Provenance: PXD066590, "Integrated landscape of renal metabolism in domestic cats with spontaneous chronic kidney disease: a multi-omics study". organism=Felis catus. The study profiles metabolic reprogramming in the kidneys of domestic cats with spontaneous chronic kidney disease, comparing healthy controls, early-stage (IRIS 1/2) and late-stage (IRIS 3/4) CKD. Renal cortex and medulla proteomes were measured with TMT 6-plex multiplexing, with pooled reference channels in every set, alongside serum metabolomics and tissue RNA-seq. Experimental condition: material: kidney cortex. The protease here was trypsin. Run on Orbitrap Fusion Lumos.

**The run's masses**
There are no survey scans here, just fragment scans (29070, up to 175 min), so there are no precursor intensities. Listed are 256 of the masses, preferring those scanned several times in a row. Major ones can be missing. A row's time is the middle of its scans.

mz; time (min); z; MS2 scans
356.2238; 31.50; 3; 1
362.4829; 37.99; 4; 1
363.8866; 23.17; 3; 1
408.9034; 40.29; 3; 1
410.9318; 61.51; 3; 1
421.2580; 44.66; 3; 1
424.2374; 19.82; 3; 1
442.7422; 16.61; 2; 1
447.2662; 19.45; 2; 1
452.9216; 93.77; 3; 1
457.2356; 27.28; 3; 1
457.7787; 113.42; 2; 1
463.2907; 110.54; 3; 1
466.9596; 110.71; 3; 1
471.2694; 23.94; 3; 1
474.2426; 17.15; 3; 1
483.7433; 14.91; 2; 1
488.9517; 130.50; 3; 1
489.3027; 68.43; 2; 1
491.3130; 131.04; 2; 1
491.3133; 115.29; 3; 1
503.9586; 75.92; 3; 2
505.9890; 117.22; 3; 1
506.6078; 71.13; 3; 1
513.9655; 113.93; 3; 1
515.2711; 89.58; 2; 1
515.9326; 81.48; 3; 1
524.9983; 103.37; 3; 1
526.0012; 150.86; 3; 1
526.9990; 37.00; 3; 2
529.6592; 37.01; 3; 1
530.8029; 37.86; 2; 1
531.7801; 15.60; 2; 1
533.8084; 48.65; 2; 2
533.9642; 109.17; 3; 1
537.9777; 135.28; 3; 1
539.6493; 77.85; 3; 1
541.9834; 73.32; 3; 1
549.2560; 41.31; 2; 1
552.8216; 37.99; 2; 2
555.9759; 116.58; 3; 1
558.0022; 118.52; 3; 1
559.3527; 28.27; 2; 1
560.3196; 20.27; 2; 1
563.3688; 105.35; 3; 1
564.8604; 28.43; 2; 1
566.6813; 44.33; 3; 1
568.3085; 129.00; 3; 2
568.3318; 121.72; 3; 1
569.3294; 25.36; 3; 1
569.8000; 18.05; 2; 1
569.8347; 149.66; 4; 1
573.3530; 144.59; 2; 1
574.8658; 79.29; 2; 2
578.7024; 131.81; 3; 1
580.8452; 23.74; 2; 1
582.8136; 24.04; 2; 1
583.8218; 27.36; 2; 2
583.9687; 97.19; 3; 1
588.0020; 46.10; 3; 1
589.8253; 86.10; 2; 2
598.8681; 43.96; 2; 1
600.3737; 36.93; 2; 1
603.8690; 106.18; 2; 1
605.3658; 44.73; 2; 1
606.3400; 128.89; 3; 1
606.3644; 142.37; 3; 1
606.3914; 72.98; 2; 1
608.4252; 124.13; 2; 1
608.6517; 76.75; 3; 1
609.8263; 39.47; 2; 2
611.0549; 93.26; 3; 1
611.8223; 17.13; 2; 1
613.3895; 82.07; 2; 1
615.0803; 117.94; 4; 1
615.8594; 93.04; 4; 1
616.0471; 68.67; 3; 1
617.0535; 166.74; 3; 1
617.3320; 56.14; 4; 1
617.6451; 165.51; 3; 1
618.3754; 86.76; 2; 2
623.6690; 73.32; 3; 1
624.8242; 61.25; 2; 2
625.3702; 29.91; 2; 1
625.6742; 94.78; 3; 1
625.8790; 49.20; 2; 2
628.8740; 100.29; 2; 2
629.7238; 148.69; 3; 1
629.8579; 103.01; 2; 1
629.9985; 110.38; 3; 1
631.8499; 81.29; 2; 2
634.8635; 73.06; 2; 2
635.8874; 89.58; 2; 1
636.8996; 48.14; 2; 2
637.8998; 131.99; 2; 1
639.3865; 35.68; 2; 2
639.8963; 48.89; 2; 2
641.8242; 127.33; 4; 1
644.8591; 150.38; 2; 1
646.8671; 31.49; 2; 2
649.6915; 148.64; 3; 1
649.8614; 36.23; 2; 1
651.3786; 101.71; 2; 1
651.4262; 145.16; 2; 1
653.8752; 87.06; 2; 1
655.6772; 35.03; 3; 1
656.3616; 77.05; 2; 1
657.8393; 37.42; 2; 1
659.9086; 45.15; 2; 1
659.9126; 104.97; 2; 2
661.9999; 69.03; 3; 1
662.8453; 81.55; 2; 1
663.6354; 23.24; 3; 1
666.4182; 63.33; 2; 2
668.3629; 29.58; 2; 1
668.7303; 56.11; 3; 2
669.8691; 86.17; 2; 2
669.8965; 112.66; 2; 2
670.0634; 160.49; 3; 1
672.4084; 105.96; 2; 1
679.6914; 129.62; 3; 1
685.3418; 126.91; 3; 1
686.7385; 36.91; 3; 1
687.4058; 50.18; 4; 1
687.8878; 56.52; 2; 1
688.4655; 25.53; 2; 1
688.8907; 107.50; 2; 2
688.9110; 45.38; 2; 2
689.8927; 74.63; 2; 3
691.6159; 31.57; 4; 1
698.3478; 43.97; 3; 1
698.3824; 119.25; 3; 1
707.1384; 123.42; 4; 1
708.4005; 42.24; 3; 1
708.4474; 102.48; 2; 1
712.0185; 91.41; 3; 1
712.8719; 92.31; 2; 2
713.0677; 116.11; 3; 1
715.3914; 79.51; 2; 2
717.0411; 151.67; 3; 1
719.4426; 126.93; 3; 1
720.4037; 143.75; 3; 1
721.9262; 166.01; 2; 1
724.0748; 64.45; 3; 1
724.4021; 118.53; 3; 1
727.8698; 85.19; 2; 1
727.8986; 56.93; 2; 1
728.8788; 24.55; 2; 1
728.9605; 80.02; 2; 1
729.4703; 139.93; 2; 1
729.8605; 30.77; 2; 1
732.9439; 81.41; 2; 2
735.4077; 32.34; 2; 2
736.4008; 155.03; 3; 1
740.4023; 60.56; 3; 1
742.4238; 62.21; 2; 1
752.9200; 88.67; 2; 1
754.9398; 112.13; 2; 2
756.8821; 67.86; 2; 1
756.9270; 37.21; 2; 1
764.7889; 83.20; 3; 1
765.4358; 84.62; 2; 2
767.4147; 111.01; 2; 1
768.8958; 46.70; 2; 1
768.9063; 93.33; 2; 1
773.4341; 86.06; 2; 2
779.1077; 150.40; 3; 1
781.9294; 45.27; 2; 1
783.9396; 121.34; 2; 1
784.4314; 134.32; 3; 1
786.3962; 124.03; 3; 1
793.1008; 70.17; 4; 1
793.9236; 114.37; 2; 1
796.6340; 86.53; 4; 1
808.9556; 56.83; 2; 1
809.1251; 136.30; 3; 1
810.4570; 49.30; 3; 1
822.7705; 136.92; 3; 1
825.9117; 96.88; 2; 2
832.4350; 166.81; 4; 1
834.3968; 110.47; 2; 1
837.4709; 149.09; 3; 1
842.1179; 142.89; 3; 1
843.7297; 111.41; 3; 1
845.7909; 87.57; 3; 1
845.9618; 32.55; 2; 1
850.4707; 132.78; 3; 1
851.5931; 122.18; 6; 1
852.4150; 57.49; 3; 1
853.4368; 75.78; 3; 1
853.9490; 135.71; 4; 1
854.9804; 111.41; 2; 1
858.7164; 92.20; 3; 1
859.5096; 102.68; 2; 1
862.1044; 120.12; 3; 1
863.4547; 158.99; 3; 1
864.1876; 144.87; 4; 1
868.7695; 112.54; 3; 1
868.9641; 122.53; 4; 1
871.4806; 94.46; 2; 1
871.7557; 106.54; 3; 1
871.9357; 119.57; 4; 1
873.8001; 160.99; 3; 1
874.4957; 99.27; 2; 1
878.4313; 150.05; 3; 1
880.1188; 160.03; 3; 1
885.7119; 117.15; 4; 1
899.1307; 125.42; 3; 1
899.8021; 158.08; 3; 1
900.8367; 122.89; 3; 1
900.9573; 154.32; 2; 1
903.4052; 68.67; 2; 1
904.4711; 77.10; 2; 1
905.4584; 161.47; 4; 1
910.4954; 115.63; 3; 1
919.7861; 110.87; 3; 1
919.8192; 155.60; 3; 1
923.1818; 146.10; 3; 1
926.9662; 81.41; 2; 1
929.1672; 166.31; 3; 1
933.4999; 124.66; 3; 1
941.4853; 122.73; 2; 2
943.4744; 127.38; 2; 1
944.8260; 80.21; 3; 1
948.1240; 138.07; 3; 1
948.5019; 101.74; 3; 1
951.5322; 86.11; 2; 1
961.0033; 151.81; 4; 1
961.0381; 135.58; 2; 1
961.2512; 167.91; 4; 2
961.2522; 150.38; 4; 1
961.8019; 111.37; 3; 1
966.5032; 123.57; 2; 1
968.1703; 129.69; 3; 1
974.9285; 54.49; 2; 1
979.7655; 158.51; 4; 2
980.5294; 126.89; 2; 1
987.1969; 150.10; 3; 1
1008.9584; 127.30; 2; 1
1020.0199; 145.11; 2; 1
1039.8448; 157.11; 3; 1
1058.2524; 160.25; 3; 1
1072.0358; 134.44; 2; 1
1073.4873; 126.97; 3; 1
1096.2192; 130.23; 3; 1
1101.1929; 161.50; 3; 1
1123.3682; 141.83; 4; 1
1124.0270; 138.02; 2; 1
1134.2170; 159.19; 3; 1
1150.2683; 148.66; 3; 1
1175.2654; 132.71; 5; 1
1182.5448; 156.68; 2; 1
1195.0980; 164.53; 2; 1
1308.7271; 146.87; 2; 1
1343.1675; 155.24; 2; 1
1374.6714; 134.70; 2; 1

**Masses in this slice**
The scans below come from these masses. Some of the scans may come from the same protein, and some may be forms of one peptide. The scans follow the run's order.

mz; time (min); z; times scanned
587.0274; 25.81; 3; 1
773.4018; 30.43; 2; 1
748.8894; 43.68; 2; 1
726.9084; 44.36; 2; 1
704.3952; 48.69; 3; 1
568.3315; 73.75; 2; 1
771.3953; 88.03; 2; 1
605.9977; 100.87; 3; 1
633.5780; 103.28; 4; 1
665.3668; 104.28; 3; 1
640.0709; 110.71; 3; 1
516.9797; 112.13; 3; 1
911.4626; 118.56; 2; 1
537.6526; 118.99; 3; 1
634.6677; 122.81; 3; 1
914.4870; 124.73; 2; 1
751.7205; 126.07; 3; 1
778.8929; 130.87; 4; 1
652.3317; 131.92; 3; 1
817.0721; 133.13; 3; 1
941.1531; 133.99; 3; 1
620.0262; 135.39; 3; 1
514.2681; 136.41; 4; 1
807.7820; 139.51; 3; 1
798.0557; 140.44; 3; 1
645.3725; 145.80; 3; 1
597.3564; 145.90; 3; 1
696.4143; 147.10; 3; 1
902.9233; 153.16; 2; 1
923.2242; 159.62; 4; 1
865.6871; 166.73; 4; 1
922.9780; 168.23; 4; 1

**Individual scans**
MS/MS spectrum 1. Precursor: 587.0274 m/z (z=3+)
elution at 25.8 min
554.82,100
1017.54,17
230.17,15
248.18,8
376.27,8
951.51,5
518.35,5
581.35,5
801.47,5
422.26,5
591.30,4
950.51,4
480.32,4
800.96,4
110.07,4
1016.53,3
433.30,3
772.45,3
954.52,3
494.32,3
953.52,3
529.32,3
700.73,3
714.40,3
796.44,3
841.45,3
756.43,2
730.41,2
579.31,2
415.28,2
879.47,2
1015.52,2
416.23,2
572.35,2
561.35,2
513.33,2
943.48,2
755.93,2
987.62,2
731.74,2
Suggested sequence: (+229.16)-K(+229.16)LEGTPNQGK(+229.16) 0.90
Source protein: Ribosome receptor lysine/proline rich domain-containing protein (RRBP1, A0ABI7VW46)
Ions assigned: 230.17 intact tag, 376.27 y(1), 415.28 b(3)^2, 433.30 y(2), 494.32 b(5)^2, 561.35 y(3), 581.35 prec-NH3^3, 772.45 y(5), 987.62 b(5)

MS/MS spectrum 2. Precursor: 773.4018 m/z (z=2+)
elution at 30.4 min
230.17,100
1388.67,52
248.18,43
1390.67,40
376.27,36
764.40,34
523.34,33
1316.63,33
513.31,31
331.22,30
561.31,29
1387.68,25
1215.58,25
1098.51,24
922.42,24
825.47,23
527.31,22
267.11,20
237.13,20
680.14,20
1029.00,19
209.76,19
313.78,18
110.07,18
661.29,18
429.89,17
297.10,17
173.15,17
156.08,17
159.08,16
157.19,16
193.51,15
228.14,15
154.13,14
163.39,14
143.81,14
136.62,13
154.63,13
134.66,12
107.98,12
Suggested sequence: (+229.16)-TTEC(+57.02)SNTFK(+229.16) 0.99
Source protein: WD40 repeat-containing protein SMU1 (SMU1, A0ABI7X9K9)
Ions assigned: 230.17 intact tag, 331.22 b(1), 376.27 y(1), 523.34 y(2), 561.31 b(3), 764.40 prec-H2O^2, 825.47 y(5), 922.42 b(6), 1215.58 y(8)

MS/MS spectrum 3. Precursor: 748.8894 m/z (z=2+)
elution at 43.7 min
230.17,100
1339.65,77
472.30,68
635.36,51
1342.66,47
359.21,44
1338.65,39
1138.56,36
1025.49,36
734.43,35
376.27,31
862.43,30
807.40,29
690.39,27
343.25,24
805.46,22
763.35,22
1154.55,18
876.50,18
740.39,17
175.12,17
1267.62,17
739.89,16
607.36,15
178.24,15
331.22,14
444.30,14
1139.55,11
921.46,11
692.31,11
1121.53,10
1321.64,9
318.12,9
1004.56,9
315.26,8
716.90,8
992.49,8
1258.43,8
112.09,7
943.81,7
Suggested sequence: (+229.16)-ELYVAAQGTC(+57.02)R 0.99
Source protein: Agrin (AGRN, A0ABI7YBZ4)
Ions assigned: 112.09 R-NH3 immonium, 175.12 y(1), 230.17 intact tag, 318.12 y(2)-NH3, 331.22 a(1), 359.21 b(1), 444.30 a(2), 472.30 b(2), 607.36 a(3), 635.36 b(3), 692.31 y(6), 734.43 b(4), 763.35 y(7), 805.46 b(5), 876.50 b(6), 1004.56 b(7), 1025.49 y(9), 1138.56 y(10)

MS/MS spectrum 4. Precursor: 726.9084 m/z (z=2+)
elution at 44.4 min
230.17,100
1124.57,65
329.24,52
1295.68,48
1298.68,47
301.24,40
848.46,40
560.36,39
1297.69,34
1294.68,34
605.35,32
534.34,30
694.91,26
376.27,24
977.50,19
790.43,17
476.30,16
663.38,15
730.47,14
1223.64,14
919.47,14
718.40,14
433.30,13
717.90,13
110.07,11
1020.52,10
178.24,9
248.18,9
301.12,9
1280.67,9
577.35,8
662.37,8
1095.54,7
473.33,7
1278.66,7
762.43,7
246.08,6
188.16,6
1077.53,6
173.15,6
Suggested sequence: (+229.16)-VFEGQETGK(+229.16) 0.99
Source protein: Glycine--tRNA ligase (A0ABI7YAH7)
Ions assigned: 230.17 intact tag, 301.24 a(1), 329.24 b(1), 376.27 y(1), 433.30 y(2), 476.30 b(2), 534.34 y(3), 577.35 a(3), 605.35 b(3), 662.37 b(4), 663.38 y(4), 717.90 prec-H2O^2, 718.40 prec-NH3^2, 762.43 a(5), 790.43 b(5), 848.46 y(6), 919.47 b(6), 977.50 y(7), 1020.52 b(7), 1077.53 b(8), 1124.57 y(8)

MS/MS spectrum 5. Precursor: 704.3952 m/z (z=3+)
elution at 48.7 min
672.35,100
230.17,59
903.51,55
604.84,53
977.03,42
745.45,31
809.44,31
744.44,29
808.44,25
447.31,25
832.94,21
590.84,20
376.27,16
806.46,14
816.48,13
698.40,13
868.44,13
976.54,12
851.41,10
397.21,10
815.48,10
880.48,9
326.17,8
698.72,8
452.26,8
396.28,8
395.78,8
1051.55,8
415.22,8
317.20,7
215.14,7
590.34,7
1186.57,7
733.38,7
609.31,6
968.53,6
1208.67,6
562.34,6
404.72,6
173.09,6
Suggested sequence: (+229.16)-SYENQK(+229.16)PPFDAK(+229.16) 0.99
Source protein: NADPH--cytochrome P450 reductase (POR, A0ABI7WFQ3)
Ions assigned: 230.17 intact tag, 317.20 b(1), 376.27 y(1), 447.31 y(2), 452.26 y(6)^2, 562.34 y(3), 604.84 b(6)^2, 609.31 b(3), 698.40 prec-H2O^3, 698.72 prec-NH3^3, 806.46 y(5), 832.94 b(10)^2, 851.41 b(5), 903.51 y(6), 1208.67 b(6)

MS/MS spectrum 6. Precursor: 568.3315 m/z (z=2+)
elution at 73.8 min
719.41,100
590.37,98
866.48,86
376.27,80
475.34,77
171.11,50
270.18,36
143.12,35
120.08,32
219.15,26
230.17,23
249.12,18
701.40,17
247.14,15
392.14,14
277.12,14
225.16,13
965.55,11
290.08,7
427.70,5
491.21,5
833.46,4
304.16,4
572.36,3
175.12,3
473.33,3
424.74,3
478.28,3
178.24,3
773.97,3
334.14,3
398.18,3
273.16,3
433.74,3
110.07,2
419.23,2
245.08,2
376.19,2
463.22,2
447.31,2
Suggested sequence: GIVFEDVK(+229.16) 0.99
Source protein: Medium-chain specific acyl-CoA dehydrogenase, mitochondrial (ALDH1A3, A0ABI7Y1A1)
Ions assigned: 120.08 F immonium, 143.12 a(2), 171.11 b(2), 219.15 int VF-CO, 230.17 intact tag, 245.08 int ED, 247.14 int VF, 249.12 int FE-CO, 270.18 b(3), 277.12 int FE, 376.19 int VFE, 376.27 y(1), 392.14 int FED, 424.74 y(5)-H2O^2, 433.74 y(5)^2, 475.34 y(2), 491.21 int VFED, 572.36 y(3)-H2O, 590.37 y(3), 701.40 y(4)-H2O, 719.41 y(4), 866.48 y(5), 965.55 y(6)

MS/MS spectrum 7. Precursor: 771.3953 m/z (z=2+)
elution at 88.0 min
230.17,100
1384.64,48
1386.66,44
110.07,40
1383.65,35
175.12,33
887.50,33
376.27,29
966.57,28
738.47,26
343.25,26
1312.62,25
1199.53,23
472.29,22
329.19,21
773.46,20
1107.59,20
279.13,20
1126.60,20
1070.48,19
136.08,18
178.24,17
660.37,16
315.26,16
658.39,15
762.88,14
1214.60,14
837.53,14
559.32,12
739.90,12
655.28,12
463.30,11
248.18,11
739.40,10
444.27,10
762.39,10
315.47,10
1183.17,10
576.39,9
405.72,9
Suggested sequence: (+229.16)-LESTLNYGMER 0.99
Source protein: Coatomer subunit beta' (COPB2, A0ABI7XSD1)
Ions assigned: 136.08 Y immonium, 175.12 y(1), 230.17 intact tag, 315.26 a(1), 343.25 b(1), 472.29 b(2), 559.32 b(3), 655.28 y(5), 660.37 b(4), 762.39 prec-H2O^2, 762.88 prec-NH3^2, 773.46 b(5), 887.50 b(6), 1070.48 y(9), 1107.59 b(8), 1199.53 y(10)

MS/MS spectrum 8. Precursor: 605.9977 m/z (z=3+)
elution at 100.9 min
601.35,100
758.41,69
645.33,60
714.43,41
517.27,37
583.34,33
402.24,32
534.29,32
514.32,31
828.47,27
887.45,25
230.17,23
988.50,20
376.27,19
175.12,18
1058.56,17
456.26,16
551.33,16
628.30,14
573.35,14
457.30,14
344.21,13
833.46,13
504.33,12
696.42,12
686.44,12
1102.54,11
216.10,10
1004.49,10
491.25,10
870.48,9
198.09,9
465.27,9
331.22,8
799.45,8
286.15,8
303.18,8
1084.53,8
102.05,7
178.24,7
Suggested sequence: (+229.16)-NLGSINTELQDVQR 0.99
Source protein: Vesicle-trafficking protein SEC22b (SEC22B, A0ABI8AGX0)
Ions assigned: 102.05 E immonium, 175.12 y(1), 198.09 int NT-H2O, 216.10 int NT, 230.17 intact tag, 286.15 y(2)-NH3, 303.18 y(2), 344.21 b(1), 402.24 y(3), 457.30 b(2), 514.32 b(3), 517.27 y(4), 573.35 a(4), 583.34 b(4)-H2O, 601.35 b(4), 628.30 y(5)-NH3, 645.33 y(5), 686.44 a(5), 696.42 b(5)-H2O, 714.43 b(5), 758.41 y(6), 828.47 b(6), 887.45 y(7), 988.50 y(8), 1058.56 b(8), 1084.53 y(9)-H2O, 1102.54 y(9)

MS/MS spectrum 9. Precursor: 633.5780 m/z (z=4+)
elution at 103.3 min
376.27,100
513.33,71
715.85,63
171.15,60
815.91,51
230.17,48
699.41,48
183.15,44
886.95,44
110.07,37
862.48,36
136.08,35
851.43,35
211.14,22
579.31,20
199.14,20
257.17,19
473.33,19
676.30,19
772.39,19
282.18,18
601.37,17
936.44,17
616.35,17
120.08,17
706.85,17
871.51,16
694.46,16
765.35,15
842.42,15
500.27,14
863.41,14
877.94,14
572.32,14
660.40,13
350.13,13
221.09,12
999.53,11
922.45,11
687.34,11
Suggested sequence: (+229.16)-SDEDYLYREELTQFHK(+229.16) 0.90
Source protein: NADPH--cytochrome P450 reductase (POR, A0ABI7WFQ3)
Ions assigned: 110.07 H immonium, 120.08 F immonium, 136.08 Y immonium, 230.17 intact tag, 257.17 y(2)^2, 376.27 y(1), 513.33 y(2), 660.40 y(3), 676.30 b(4), 765.35 b(10)^2, 863.41 b(12)-H2O^2, 936.44 b(13)^2

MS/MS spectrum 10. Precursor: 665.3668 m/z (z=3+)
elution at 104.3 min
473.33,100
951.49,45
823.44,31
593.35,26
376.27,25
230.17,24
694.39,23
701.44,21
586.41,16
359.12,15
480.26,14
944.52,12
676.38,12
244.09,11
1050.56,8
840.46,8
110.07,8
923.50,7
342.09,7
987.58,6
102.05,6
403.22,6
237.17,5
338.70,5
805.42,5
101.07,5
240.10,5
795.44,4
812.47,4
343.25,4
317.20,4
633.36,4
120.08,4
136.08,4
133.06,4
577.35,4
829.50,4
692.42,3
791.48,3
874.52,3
Suggested sequence: (+229.16)-SYLTEQVN(+0.98)QDLPK(+229.16) 0.95
Source protein: phosphoenolpyruvate carboxykinase (GTP) (PCK2, A0ABI7ZXR9)
Ions assigned: 101.07 Q immonium, 102.05 E immonium, 136.08 Y immonium, 230.17 intact tag, 237.17 y(2)^2, 244.09 int N(+0.98)Q, 317.20 b(1), 359.12 int N(+0.98)QD, 376.27 y(1), 473.33 y(2), 480.26 b(2), 586.41 y(3), 593.35 b(3), 676.38 b(4)-H2O, 694.39 b(4), 701.44 y(4), 795.44 a(5), 805.42 b(5)-H2O, 812.47 y(5)-NH3, 823.44 b(5), 829.50 y(5), 923.50 a(6), 944.52 y(6), 951.49 b(6), 1050.56 b(7)

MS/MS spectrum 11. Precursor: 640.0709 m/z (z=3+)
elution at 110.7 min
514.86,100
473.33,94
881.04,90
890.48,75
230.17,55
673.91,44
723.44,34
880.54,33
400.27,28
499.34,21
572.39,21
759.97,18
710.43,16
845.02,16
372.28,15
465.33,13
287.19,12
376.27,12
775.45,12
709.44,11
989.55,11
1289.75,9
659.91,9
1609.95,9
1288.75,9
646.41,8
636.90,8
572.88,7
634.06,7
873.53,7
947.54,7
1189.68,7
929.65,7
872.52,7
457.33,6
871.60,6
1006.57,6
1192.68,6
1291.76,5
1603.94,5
Suggested sequence: (+229.16)-GIVFEDVK(+229.16)VPK(+229.16) 0.99
Source protein: Medium-chain specific acyl-CoA dehydrogenase, mitochondrial (ALDH1A3, A0ABI7Y1A1)
Ions assigned: 230.17 intact tag, 287.19 b(1), 372.28 a(2), 376.27 y(1), 400.27 b(2), 457.33 int VK(+229.16), 465.33 y(4)^2, 473.33 y(2), 499.34 b(3), 514.86 y(5)^2, 572.39 y(3), 634.06 prec-H2O^3, 636.90 y(7)^2, 646.41 b(4), 673.91 b(8)^2, 710.43 y(8)^2, 723.44 b(9)^2, 759.97 y(9)^2, 775.45 b(5), 890.48 b(6), 929.65 y(4), 989.55 b(7)

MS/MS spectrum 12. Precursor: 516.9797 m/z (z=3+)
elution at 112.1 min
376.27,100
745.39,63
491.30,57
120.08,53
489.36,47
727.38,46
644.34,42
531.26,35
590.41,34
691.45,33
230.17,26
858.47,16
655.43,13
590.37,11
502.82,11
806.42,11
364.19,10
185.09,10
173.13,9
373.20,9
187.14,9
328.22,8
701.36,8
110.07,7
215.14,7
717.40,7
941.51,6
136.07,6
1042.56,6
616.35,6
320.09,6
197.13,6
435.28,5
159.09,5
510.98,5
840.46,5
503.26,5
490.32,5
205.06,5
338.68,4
Suggested sequence: (+229.16)-DGELTLTTLK(+229.16) 0.99
Source protein: A-kinase anchor protein 2 C-terminal domain-containing protein (PALM2AKAP2, A0ABI7WIE6)
Ions assigned: 187.14 int LT-CO, 197.13 int LT-H2O, 215.14 int LT, 230.17 intact tag, 328.22 int LTL, 376.27 y(1), 489.36 y(2), 503.26 a(3), 531.26 b(3), 590.41 y(3), 616.35 a(4), 644.34 b(4), 691.45 y(4), 717.40 a(5), 727.38 b(5)-H2O, 745.39 b(5), 840.46 b(6)-H2O, 858.47 b(6), 941.51 b(7)-H2O, 1042.56 b(8)-H2O

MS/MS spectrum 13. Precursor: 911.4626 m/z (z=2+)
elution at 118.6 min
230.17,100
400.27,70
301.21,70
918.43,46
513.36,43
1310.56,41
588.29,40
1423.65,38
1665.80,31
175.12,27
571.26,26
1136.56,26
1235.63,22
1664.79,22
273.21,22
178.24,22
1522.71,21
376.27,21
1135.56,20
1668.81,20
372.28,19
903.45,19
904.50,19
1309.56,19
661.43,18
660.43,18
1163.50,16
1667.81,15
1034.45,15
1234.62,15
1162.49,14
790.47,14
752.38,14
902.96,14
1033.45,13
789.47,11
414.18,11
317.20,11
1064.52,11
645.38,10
Suggested sequence: (+229.16)-AVIFEDC(+57.02)AVPMANR 0.99
Source protein: Acyl-CoA dehydrogenase family member 8 (ACAD8, A0ABI7XAX1)
Ions assigned: 175.12 y(1), 230.17 intact tag, 273.21 a(1), 301.21 b(1), 372.28 a(2), 400.27 b(2), 414.18 int PMAN, 513.36 b(3), 571.26 y(5)-NH3, 588.29 y(5), 660.43 b(4), 789.47 b(5), 904.50 b(6), 918.43 y(8), 1033.45 y(9), 1034.45 y(9) 13C, 1064.52 b(7), 1135.56 b(8), 1136.56 b(8) 13C, 1162.49 y(10), 1163.50 y(10) 13C, 1234.62 b(9), 1235.63 b(9) 13C, 1309.56 y(11)

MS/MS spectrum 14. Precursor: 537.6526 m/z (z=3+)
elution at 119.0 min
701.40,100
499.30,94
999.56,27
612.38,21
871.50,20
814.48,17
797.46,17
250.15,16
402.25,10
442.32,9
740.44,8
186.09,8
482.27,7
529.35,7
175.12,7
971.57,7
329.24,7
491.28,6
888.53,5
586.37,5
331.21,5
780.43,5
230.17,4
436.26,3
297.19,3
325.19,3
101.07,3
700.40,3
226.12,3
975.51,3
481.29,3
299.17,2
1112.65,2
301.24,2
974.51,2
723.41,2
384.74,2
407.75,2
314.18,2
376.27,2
Suggested sequence: (+229.16)-VLSGDLGQLPAGVR 0.99
Source protein: phosphoenolpyruvate carboxykinase (GTP) (PCK2, A0ABI7ZXR9)
Ions assigned: 101.07 Q immonium, 175.12 y(1), 186.09 int GQ, 226.12 int PAG, 230.17 intact tag, 250.15 y(5)^2, 299.17 int LGQ, 301.24 a(1), 314.18 y(3)-NH3, 325.19 int PAGV, 329.24 b(1), 331.21 y(3), 402.25 y(4), 442.32 b(2), 482.27 y(5)-NH3, 499.30 y(5), 529.35 b(3), 586.37 b(4), 612.38 y(6), 701.40 b(5), 723.41 y(7)-NH3, 740.44 y(7), 780.43 y(8)-NH3, 797.46 y(8), 814.48 b(6), 871.50 b(7), 971.57 a(8), 999.56 b(8), 1112.65 b(9)

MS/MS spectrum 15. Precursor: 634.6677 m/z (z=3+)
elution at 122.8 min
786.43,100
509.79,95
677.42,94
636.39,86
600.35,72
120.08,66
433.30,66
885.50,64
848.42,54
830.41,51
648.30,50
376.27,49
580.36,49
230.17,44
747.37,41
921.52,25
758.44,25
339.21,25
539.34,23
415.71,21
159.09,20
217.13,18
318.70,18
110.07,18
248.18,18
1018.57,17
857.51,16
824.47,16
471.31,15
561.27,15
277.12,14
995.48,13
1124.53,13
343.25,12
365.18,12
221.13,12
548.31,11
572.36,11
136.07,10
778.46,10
Suggested sequence: (+229.16)-DSESVTFETPFGK(+229.16) 0.99
Source protein: CN hydrolase domain-containing protein (VNN1, A0ABI7XBF9)
Ions assigned: 120.08 F immonium, 230.17 intact tag, 277.12 int FE, 339.21 y(4)^2, 376.27 y(1), 433.30 y(2), 561.27 b(3), 580.36 y(3), 648.30 b(4), 677.42 y(4), 747.37 b(5), 778.46 y(5), 830.41 b(6)-H2O, 848.42 b(6), 995.48 b(7), 1124.53 b(8)
Another precursor seems to contribute: (+229.16)-IQEWVPPSTPYK(+229.16), charge 3, m/z 635.03; its peaks: 471.31 b(2), 539.34 y(2), 600.35 b(3), 636.39 y(3), 786.43 b(4), 824.47 y(5), 885.50 b(5), 921.52 y(6), 1018.57 y(7)

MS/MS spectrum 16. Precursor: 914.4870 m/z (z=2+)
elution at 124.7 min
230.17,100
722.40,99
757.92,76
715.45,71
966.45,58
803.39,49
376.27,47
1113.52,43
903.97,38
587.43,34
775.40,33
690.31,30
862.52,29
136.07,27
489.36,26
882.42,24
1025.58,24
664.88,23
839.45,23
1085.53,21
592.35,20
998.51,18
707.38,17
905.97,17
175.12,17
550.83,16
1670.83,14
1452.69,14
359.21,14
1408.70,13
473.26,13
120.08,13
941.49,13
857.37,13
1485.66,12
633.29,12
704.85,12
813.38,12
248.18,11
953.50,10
Suggested sequence: (+229.16)-ENC(+57.02)GIYFPEIK(+229.16) 0.99
Source protein: 5'-nucleotidase domain containing 1 (NT5DC1, A0ABI7XHP1)
Ions assigned: 120.08 F immonium, 136.07 Y immonium, 230.17 intact tag, 359.21 b(1), 376.27 y(1), 473.26 b(2), 489.36 y(2), 633.29 b(3), 690.31 b(4), 715.45 y(4), 775.40 a(5), 803.39 b(5), 862.52 y(5), 905.97 prec-NH3^2, 966.45 b(6), 1025.58 y(6), 1085.53 a(7), 1113.52 b(7), 1452.69 b(10)

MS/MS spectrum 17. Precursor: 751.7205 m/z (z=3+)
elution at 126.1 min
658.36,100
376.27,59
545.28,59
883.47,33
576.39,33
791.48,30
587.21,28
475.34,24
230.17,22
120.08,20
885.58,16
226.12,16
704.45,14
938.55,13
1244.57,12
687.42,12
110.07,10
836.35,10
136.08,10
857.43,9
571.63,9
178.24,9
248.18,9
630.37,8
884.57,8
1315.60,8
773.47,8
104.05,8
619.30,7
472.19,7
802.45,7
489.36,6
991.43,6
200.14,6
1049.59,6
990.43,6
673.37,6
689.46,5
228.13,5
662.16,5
Suggested sequence: (+229.16)-AEDIPQMDDAFSQTVK(+229.16) 0.99
Source protein: C2 domain-containing protein (MYOF, A0ABI7XJ63)
Ions assigned: 104.05 M immonium, 120.08 F immonium, 226.12 int PQ, 230.17 intact tag, 376.27 y(1), 472.19 int PQMD, 475.34 y(2), 545.28 b(3), 576.39 y(3), 587.21 int PQMDD, 630.37 a(4), 658.36 b(4), 687.42 y(4)-NH3, 704.45 y(4), 773.47 y(5)-H2O, 791.48 y(5), 883.47 b(6), 938.55 y(6), 1244.57 b(9), 1315.60 b(10)

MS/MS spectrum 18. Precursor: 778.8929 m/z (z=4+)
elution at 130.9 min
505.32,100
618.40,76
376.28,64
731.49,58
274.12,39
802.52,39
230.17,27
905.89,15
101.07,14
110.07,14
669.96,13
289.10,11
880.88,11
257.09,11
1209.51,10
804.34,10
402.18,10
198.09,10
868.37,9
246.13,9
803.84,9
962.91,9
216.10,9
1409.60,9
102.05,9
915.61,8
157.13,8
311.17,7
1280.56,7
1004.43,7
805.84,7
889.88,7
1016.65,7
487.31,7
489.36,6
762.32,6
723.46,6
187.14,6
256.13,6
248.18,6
Suggested sequence: LC(+57.02)QPEGIHIC(+57.02)DGTEAENTATLALLEK(+229.16) 0.90
Source protein: phosphoenolpyruvate carboxykinase (GTP) (PCK2, A0ABI7ZXR9)
Ions assigned: 101.07 Q immonium, 102.05 E immonium, 110.07 H immonium, 198.09 int NT-H2O, 216.10 int NT, 230.17 intact tag, 246.13 a(2), 274.12 b(2), 289.10 int C(+57.02)Q, 376.28 y(1), 402.18 b(3), 487.31 y(2)-H2O, 505.32 y(2), 618.40 y(3), 731.49 y(4), 802.52 y(5), 805.84 b(14)^2, 905.89 b(16)^2, 915.61 y(6), 962.91 b(17)^2, 1004.43 b(18)-H2O^2, 1016.65 y(7)

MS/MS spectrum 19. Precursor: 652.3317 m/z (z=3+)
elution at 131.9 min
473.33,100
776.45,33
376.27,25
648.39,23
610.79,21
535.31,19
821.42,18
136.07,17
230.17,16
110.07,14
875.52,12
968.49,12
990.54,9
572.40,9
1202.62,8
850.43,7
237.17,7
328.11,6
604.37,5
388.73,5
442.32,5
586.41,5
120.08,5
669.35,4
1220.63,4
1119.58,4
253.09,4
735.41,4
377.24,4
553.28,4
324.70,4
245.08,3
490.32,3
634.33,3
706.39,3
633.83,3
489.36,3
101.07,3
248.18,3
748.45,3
Suggested sequence: (+229.16)-FITDDFHDMMPK(+229.16) 0.99
Source protein: Histidine kinase/HSP90-like ATPase domain-containing protein (HSP90B1, A0ABI7Y6V5)
Ions assigned: 110.07 H immonium, 120.08 F immonium, 230.17 intact tag, 237.17 y(2)^2, 253.09 int HD, 376.27 y(1), 377.24 b(1), 473.33 y(2), 490.32 b(2), 553.28 b(7)^2, 604.37 y(3), 610.79 b(8)^2, 706.39 b(4), 735.41 y(4), 821.42 b(5), 850.43 y(5), 968.49 b(6)

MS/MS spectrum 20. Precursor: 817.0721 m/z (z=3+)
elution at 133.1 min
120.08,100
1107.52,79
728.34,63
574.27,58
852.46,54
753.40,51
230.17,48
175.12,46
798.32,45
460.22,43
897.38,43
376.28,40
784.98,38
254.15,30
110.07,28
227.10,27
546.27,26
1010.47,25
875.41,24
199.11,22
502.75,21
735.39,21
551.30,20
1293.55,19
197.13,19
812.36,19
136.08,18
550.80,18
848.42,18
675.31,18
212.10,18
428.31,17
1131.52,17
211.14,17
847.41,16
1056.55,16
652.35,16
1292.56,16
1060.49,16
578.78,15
Suggested sequence: (+229.16)-YSATTVFGANTPIVSC(+57.02)NFDR 0.99
Source protein: C2 domain-containing protein (MYOF, A0ABI7XJ63)
Ions assigned: 120.08 F immonium, 136.08 Y immonium, 175.12 y(1), 199.11 int TP, 211.14 int PI, 230.17 intact tag, 460.22 int IVSC(+57.02), 551.30 b(3), 652.35 b(4), 735.39 b(5)-H2O, 753.40 b(5), 798.32 y(6), 852.46 b(6), 897.38 y(7), 1010.47 y(8), 1056.55 b(8), 1107.52 y(9)

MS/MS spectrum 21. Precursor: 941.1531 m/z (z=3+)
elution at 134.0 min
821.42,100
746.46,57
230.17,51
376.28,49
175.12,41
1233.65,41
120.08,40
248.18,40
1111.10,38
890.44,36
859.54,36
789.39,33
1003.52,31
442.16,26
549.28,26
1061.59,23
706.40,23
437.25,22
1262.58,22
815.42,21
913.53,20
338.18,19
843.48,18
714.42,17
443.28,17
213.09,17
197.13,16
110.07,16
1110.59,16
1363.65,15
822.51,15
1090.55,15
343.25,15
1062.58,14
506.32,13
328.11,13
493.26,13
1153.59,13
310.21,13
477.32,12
Suggested sequence: (+229.16)-AAASSGDTLSEQQLGDSDIPVIVYR 0.99
Source protein: ArfGAP with RhoGAP domain, ankyrin repeat and PH domain 1 (ARAP1, A0ABI7ZJL3)
Ions assigned: 175.12 y(1), 230.17 intact tag, 310.21 int IPV, 338.18 y(2), 437.25 y(3), 443.28 b(3), 746.46 y(6), 789.39 b(7), 859.54 y(7), 890.44 b(8), 1003.52 b(9), 1090.55 b(10), 1233.65 y(11)

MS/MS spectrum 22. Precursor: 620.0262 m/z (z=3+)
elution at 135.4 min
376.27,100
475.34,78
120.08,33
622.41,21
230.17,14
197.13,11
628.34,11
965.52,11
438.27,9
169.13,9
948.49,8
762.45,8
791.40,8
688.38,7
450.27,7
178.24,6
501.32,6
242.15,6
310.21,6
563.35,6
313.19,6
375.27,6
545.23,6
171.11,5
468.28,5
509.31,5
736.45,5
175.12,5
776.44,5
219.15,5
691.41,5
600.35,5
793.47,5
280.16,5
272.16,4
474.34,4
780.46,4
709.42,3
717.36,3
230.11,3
Suggested sequence: LGTPVLQALGDGNFVK(+229.16) 0.99
Source protein: phosphoenolpyruvate carboxykinase (GTP) (PCK2, A0ABI7ZXR9)
Ions assigned: 120.08 F immonium, 169.13 int PV-CO, 171.11 b(2), 197.13 int PV, 230.17 intact tag, 242.15 int LQ, 272.16 b(3), 310.21 int PVL, 313.19 int LQA, 376.27 y(1), 438.27 int PVLQ, 450.27 b(5)-H2O, 468.28 b(5), 475.34 y(2), 509.31 int PVLQA, 563.35 b(6)-H2O, 622.41 y(3), 691.41 b(7)-H2O, 709.42 b(7), 736.45 y(4), 762.45 b(8)-H2O, 776.44 y(5)-NH3, 780.46 b(8), 793.47 y(5), 948.49 y(7)-NH3, 965.52 y(7)

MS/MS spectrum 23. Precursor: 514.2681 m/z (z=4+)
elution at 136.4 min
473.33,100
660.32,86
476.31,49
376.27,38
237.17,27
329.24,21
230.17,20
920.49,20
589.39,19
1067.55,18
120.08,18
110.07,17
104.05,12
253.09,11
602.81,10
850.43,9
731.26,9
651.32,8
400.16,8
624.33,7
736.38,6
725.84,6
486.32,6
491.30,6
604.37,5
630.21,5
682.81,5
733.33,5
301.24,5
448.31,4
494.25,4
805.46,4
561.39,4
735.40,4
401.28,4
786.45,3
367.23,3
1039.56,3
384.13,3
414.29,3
Relative to scan 19, the neutral mass is about 99.07 Da heavier. Recurring here: that scan's y(1), y(2), y(2)^2, y(3) and y(5). Shifted by that mass: scan 19's b(1) to 476.31 (b(2) here), b(2) to 589.39 (b(3) here), b(4) to 805.46 (b(5) here), b(5) to 920.49 (b(6) here), b(6) to 1067.55 (b(7) here).
Suggested sequence: (+229.16)-VFITDDFHDMMPK(+229.16) 0.99
Source protein: Histidine kinase/HSP90-like ATPase domain-containing protein (HSP90B1, A0ABI7Y6V5)
Ions assigned: 104.05 M immonium, 110.07 H immonium, 120.08 F immonium, 230.17 intact tag, 237.17 y(2)^2, 253.09 int HD, 301.24 a(1), 329.24 b(1), 376.27 y(1), 384.13 int HDM, 400.16 int DFH, 448.31 a(2), 473.33 y(2), 476.31 b(2), 494.25 y(6)^2, 561.39 a(3), 589.39 b(3), 602.81 b(8)^2, 604.37 y(3), 651.32 b(9)-H2O^2, 660.32 b(9)^2, 682.81 y(9)^2, 725.84 b(10)^2, 733.33 y(10)^2, 805.46 b(5), 850.43 y(5), 920.49 b(6), 1039.56 a(7), 1067.55 b(7)

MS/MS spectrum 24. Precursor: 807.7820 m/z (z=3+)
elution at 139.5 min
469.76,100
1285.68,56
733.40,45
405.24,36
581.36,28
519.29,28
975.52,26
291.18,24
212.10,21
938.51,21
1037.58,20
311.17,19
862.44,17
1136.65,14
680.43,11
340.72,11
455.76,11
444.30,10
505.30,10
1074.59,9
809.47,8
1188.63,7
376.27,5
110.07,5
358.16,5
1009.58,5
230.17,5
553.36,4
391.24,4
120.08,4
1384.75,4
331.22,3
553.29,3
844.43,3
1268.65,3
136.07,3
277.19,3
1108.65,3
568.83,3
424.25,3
Suggested sequence: (+229.16)-TLHVEEVVPNVIEPSFGLGR 0.99
Source protein: Glycine--tRNA ligase (A0ABI7YAH7)
Ions assigned: 110.07 H immonium, 120.08 F immonium, 212.10 int PN, 230.17 intact tag, 291.18 b(3)^2, 311.17 int VPN, 331.22 b(1), 340.72 b(4)^2, 358.16 int VEE, 405.24 b(5)^2, 424.25 int PNVI, 444.30 b(2), 469.76 b(6)^2, 519.29 b(7)^2, 553.29 int PNVIE, 553.36 a(3), 568.83 b(8)^2, 581.36 b(3), 680.43 b(4), 733.40 y(7), 809.47 b(5), 844.43 y(8)-H2O, 862.44 y(8), 938.51 b(6), 975.52 y(9), 1009.58 a(7), 1037.58 b(7), 1074.59 y(10), 1108.65 a(8), 1136.65 b(8), 1188.63 y(11), 1268.65 y(12)-NH3, 1285.68 y(12), 1384.75 y(13)

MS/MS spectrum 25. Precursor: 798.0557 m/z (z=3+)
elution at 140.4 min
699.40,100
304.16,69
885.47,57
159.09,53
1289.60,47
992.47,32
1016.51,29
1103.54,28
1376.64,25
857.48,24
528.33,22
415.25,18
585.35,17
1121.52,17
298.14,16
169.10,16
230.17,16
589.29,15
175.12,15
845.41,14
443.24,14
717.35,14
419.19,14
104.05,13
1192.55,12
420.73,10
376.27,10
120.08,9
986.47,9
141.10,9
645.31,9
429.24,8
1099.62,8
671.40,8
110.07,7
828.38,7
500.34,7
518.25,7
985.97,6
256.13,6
Suggested sequence: (+229.16)-GQLGNWMSPAEFQQAVDER 0.99
Source protein: phosphoenolpyruvate carboxykinase (GTP) (PCK2, A0ABI7ZXR9)
Ions assigned: 104.05 M immonium, 120.08 F immonium, 141.10 int PA-CO, 159.09 W immonium, 169.10 int PA, 175.12 y(1), 230.17 intact tag, 256.13 int SPA, 298.14 int PAE, 304.16 y(2), 415.25 b(2), 419.19 y(3), 500.34 a(3), 518.25 y(4), 528.33 b(3), 585.35 b(4), 589.29 y(5), 645.31 y(11)^2, 671.40 a(5), 699.40 b(5), 717.35 y(6), 828.38 y(7)-NH3, 845.41 y(7), 857.48 a(6), 885.47 b(6), 992.47 y(8), 1016.51 b(7), 1103.54 b(8), 1121.52 y(9), 1192.55 y(10), 1289.60 y(11), 1376.64 y(12)

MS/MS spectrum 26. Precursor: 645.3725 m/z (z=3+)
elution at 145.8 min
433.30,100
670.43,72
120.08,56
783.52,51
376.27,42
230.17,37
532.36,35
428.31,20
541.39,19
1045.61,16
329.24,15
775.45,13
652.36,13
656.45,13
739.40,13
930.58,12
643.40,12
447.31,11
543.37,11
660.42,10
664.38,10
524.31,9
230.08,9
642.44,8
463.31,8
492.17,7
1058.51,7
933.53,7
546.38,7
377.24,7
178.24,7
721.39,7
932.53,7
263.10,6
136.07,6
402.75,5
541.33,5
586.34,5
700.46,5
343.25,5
Suggested sequence: (+229.16)-VVIELFDNDQVGK(+229.16) 0.99
Source protein: C2 domain-containing protein (MYOF, A0ABI7XJ63)
Ions assigned: 120.08 F immonium, 230.08 int DN, 230.17 intact tag, 263.10 int FD, 329.24 b(1), 376.27 y(1), 428.31 b(2), 433.30 y(2), 492.17 int FDND, 532.36 y(3), 541.39 b(3), 642.44 a(4), 643.40 y(4)-NH3, 660.42 y(4), 670.43 b(4), 775.45 y(5), 783.52 b(5), 930.58 b(6), 1045.61 b(7)

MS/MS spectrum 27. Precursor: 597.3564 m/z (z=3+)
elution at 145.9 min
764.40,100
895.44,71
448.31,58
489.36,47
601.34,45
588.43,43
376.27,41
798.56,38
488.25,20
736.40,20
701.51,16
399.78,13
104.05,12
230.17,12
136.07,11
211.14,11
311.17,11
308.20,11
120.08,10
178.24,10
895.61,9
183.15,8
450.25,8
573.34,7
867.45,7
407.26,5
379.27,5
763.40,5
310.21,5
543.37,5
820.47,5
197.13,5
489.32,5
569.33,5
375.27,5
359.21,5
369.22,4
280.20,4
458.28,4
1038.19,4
Suggested sequence: (+229.16)-EELYMPPLVIK(+229.16) 0.99
Source protein: C2 domain-containing protein (MYOF, A0ABI7XJ63)
Ions assigned: 104.05 M immonium, 136.07 Y immonium, 183.15 int PL-CO, 211.14 int PL, 230.17 intact tag, 308.20 int PPL, 310.21 int PLV, 359.21 b(1), 376.27 y(1), 399.78 y(5)^2, 407.26 int PPLV, 448.31 y(6)^2, 488.25 b(2), 489.36 y(2), 573.34 a(3), 588.43 y(3), 601.34 b(3), 701.51 y(4), 736.40 a(4), 764.40 b(4), 798.56 y(5), 867.45 a(5), 895.44 b(5), 895.61 y(6)

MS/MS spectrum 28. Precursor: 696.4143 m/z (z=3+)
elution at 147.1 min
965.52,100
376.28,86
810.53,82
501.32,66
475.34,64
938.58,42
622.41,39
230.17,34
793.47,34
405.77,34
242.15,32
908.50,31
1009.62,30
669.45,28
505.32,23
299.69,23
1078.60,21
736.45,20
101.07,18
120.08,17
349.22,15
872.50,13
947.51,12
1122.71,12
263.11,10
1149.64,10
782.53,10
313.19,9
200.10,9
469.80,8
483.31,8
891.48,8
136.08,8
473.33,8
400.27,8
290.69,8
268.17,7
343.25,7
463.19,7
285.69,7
Relative to scan 22, the neutral mass is about 229.16 Da heavier. The peaks in common include scan 22's y(1), y(2), y(3), y(4), y(5) and y(7). Moved by the same mass: that scan's b(2) to 400.27, b(3) to 501.32, b(7) to 938.58, b(8) to 1009.62.
Suggested sequence: (+229.16)-LGTPVLQALGDGNFVK(+229.16) 0.99
Source protein: phosphoenolpyruvate carboxykinase (GTP) (PCK2, A0ABI7ZXR9)
Ions assigned: 101.07 Q immonium, 120.08 F immonium, 200.10 int QA, 230.17 intact tag, 242.15 int LQ, 313.19 int LQA, 343.25 b(1), 376.28 y(1), 400.27 b(2), 473.33 a(3), 475.34 y(2), 483.31 b(3)-H2O, 501.32 b(3), 622.41 y(3), 736.45 y(4), 782.53 a(6), 793.47 y(5), 810.53 b(6), 891.48 y(6)-NH3, 908.50 y(6), 938.58 b(7), 947.51 y(7)-H2O, 965.52 y(7), 1009.62 b(8), 1078.60 y(8), 1122.71 b(9), 1149.64 y(9)

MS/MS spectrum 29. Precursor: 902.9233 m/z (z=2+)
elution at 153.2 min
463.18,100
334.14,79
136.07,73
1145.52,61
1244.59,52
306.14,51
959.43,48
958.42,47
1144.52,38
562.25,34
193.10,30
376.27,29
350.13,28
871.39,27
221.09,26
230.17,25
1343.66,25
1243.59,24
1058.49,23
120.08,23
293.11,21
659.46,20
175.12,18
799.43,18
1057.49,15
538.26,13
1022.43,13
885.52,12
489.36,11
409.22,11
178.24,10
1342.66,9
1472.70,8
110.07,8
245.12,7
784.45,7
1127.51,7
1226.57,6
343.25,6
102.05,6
Suggested sequence: (+42.01)-AGYEVVSVSGFEEFSR 0.99
Source protein: Thioredoxin domain-containing protein 17 (TXNDC17, A0ABI8ADY3)
Ions assigned: 102.05 E immonium, 120.08 F immonium, 136.07 Y immonium, 175.12 y(1), 193.10 int GY-CO, 221.09 int GY, 245.12 y(2)-NH3, 293.11 int YE, 306.14 a(3), 334.14 b(3), 350.13 int GYE, 409.22 y(3), 463.18 b(4), 538.26 y(4), 562.25 b(5), 871.39 y(7), 958.42 y(8), 959.43 y(8) 13C, 1057.49 y(9), 1144.52 y(10), 1226.57 y(11)-NH3, 1243.59 y(11), 1342.66 y(12)

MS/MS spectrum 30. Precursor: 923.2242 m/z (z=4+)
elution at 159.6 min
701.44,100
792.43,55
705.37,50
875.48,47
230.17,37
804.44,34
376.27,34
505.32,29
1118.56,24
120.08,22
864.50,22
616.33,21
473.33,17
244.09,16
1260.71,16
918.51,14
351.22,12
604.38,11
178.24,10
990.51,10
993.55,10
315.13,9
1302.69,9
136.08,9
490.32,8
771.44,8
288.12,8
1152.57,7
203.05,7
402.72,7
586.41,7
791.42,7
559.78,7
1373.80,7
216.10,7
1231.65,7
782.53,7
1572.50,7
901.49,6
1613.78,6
Suggested sequence: (+229.16)-AFAADVAN(+0.98)QLATDAVQIFGGSGFNTEYPVEK(+229.16) 0.90
Source protein: Medium-chain specific acyl-CoA dehydrogenase, mitochondrial (ALDH1A3, A0ABI7Y1A1)
Ions assigned: 120.08 F immonium, 136.08 Y immonium, 216.10 int NT, 230.17 intact tag, 244.09 int N(+0.98)Q, 288.12 int ATD, 315.13 int AN(+0.98)Q, 351.22 y(4)^2, 376.27 y(1), 505.32 y(2), 604.38 y(3), 701.44 y(4), 705.37 b(5), 804.44 b(6), 864.50 y(5), 875.48 b(7), 990.51 b(8), 993.55 y(6), 1118.56 b(9), 1231.65 b(10), 1302.69 b(11)

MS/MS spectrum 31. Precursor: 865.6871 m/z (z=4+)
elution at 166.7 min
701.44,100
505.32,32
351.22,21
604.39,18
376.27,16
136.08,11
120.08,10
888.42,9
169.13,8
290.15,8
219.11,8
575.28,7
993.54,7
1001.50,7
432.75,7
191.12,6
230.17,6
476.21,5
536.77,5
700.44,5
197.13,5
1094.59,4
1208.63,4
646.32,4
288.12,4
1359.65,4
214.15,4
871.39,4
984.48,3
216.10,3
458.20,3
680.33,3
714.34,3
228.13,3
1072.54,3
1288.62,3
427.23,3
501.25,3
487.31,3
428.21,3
Compared with scan 30, the neutral mass is about 230.15 Da lighter. The peaks in common include that scan's y(1), y(2), y(3), y(4), y(4)^2 and y(6). Shifted by that mass: that scan's b(9) to 888.42, b(10) to 1001.50, b(11) to 1072.54.
Suggested sequence: AFAADVANQLATDAVQIFGGSGFNTEYPVEK(+229.16) 0.99
Source protein: Medium-chain specific acyl-CoA dehydrogenase, mitochondrial (ALDH1A3, A0ABI7Y1A1)
Ions assigned: 120.08 F immonium, 136.08 Y immonium, 169.13 int PV-CO, 191.12 a(2), 197.13 int PV, 216.10 int NT, 219.11 b(2), 228.13 int VQ, 230.17 intact tag, 288.12 int ATD, 290.15 b(3), 351.22 y(4)^2, 376.27 y(1), 427.23 int ANQL, 432.75 y(5)^2, 458.20 b(5)-H2O, 476.21 b(5), 487.31 y(2)-H2O, 505.32 y(2), 575.28 b(6), 604.39 y(3), 646.32 b(7), 701.44 y(4), 871.39 b(9)-NH3, 888.42 b(9), 984.48 b(10)-NH3, 993.54 y(6), 1001.50 b(10), 1072.54 b(11), 1094.59 y(7), 1208.63 y(8), 1288.62 b(13), 1359.65 b(14)

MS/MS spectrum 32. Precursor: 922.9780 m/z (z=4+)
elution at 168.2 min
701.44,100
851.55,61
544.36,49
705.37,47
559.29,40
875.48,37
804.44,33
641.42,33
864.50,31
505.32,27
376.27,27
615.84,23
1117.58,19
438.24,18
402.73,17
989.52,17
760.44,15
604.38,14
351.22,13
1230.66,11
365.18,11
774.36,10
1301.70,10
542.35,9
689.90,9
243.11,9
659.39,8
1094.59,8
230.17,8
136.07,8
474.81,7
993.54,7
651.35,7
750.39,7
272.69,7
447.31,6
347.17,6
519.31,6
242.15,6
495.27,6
Compared with scan 31, the neutral mass is about 229.16 Da heavier. The peaks in common include that scan's y(1), y(2), y(3), y(4), y(4)^2, y(6) and y(7). Moved by the same mass: that scan's b(3) to 519.31, b(5) to 705.37, b(6) to 804.44, b(7) to 875.48, b(9) to 1117.58.
Suggested sequence: (+229.16)-AFAADVANQLATDAVQIFGGSGFNTEYPVEK(+229.16) 0.99
Source protein: Medium-chain specific acyl-CoA dehydrogenase, mitochondrial (ALDH1A3, A0ABI7Y1A1)
Ions assigned: 136.07 Y immonium, 230.17 intact tag, 242.15 int QL, 243.11 int NQ, 351.22 y(4)^2, 376.27 y(1), 505.32 y(2), 519.31 b(3), 604.38 y(3), 701.44 y(4), 705.37 b(5), 750.39 y(11)^2, 804.44 b(6), 864.50 y(5), 875.48 b(7), 989.52 b(8), 993.54 y(6), 1094.59 y(7), 1117.58 b(9), 1230.66 b(10), 1301.70 b(11)

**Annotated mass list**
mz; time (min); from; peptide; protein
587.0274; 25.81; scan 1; (+229.16)-K(+229.16)LEGTPNQGK(+229.16); RRBP1
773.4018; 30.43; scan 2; (+229.16)-TTEC(+57.02)SNTFK(+229.16); SMU1
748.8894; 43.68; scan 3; (+229.16)-ELYVAAQGTC(+57.02)R; AGRN
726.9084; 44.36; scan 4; (+229.16)-VFEGQETGK(+229.16); Glycine--tRNA ligase (A0ABI7YAH7)
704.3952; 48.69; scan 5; (+229.16)-SYENQK(+229.16)PPFDAK(+229.16); POR
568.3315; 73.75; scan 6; GIVFEDVK(+229.16); ALDH1A3
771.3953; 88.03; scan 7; (+229.16)-LESTLNYGMER; COPB2
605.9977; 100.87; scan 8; (+229.16)-NLGSINTELQDVQR; SEC22B
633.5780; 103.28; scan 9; (+229.16)-SDEDYLYREELTQFHK(+229.16); POR
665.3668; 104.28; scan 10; (+229.16)-SYLTEQVN(+0.98)QDLPK(+229.16); PCK2
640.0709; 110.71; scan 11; (+229.16)-GIVFEDVK(+229.16)VPK(+229.16); ALDH1A3
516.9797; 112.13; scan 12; (+229.16)-DGELTLTTLK(+229.16); PALM2AKAP2
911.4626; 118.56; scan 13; (+229.16)-AVIFEDC(+57.02)AVPMANR; ACAD8
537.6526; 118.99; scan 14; (+229.16)-VLSGDLGQLPAGVR; PCK2
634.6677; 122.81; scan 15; (+229.16)-DSESVTFETPFGK(+229.16); VNN1
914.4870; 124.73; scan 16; (+229.16)-ENC(+57.02)GIYFPEIK(+229.16); NT5DC1
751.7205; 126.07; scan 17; (+229.16)-AEDIPQMDDAFSQTVK(+229.16); MYOF
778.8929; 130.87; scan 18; LC(+57.02)QPEGIHIC(+57.02)DGTEAENTATLALLEK(+229.16); PCK2
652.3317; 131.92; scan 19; (+229.16)-FITDDFHDMMPK(+229.16); HSP90B1
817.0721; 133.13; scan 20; (+229.16)-YSATTVFGANTPIVSC(+57.02)NFDR; MYOF
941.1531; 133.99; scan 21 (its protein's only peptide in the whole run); (+229.16)-AAASSGDTLSEQQLGDSDIPVIVYR; ARAP1 (rests on one peptide)
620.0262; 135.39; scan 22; LGTPVLQALGDGNFVK(+229.16); PCK2
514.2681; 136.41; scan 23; (+229.16)-VFITDDFHDMMPK(+229.16); HSP90B1
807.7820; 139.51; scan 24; (+229.16)-TLHVEEVVPNVIEPSFGLGR; Glycine--tRNA ligase (A0ABI7YAH7)
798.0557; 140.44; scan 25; (+229.16)-GQLGNWMSPAEFQQAVDER; PCK2
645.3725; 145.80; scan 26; (+229.16)-VVIELFDNDQVGK(+229.16); MYOF
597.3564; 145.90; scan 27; (+229.16)-EELYMPPLVIK(+229.16); MYOF
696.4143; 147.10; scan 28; (+229.16)-LGTPVLQALGDGNFVK(+229.16); PCK2
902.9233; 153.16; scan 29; (+42.01)-AGYEVVSVSGFEEFSR; TXNDC17
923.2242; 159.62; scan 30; (+229.16)-AFAADVAN(+0.98)QLATDAVQIFGGSGFNTEYPVEK(+229.16); ALDH1A3
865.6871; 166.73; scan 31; AFAADVANQLATDAVQIFGGSGFNTEYPVEK(+229.16); ALDH1A3
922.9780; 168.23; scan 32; (+229.16)-AFAADVANQLATDAVQIFGGSGFNTEYPVEK(+229.16); ALDH1A3

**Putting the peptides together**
- Scans 4 and 24: 2 peptides of Glycine--tRNA ligase (A0ABI7YAH7). These scans cover residues 672-691 and 833-841 of its 847 residues.
- Scans 5 and 9: 2 peptides of NADPH--cytochrome P450 reductase (POR, A0ABI7WFQ3). These scans cover residues 335-346 and 636-651 of its 745 residues.
- Scans 6, 11, 30, 31 and 32: 3 peptides of Medium-chain specific acyl-CoA dehydrogenase, mitochondrial (ALDH1A3, A0ABI7Y1A1). These scans cover residues 309-319 and 419-449 of its 481 residues.
- Scans 10, 14, 18, 22, 25 and 28: 5 peptides of phosphoenolpyruvate carboxykinase (GTP) (PCK2, A0ABI7ZXR9). These scans cover residues 32-45, 54-79, 129-147, 194-209 and 612-624 of its 640 residues.
- Scans 17, 20, 26 and 27: 4 peptides of C2 domain-containing protein (MYOF, A0ABI7XJ63). These scans cover residues 367-382, 1116-1135, 1211-1223 and 1366-1376 of its 2080 residues.
- Scans 19 and 23: 2 peptides of Histidine kinase/HSP90-like ATPase domain-containing protein (HSP90B1, A0ABI7Y6V5). These scans cover residues 332-344 of its 720 residues.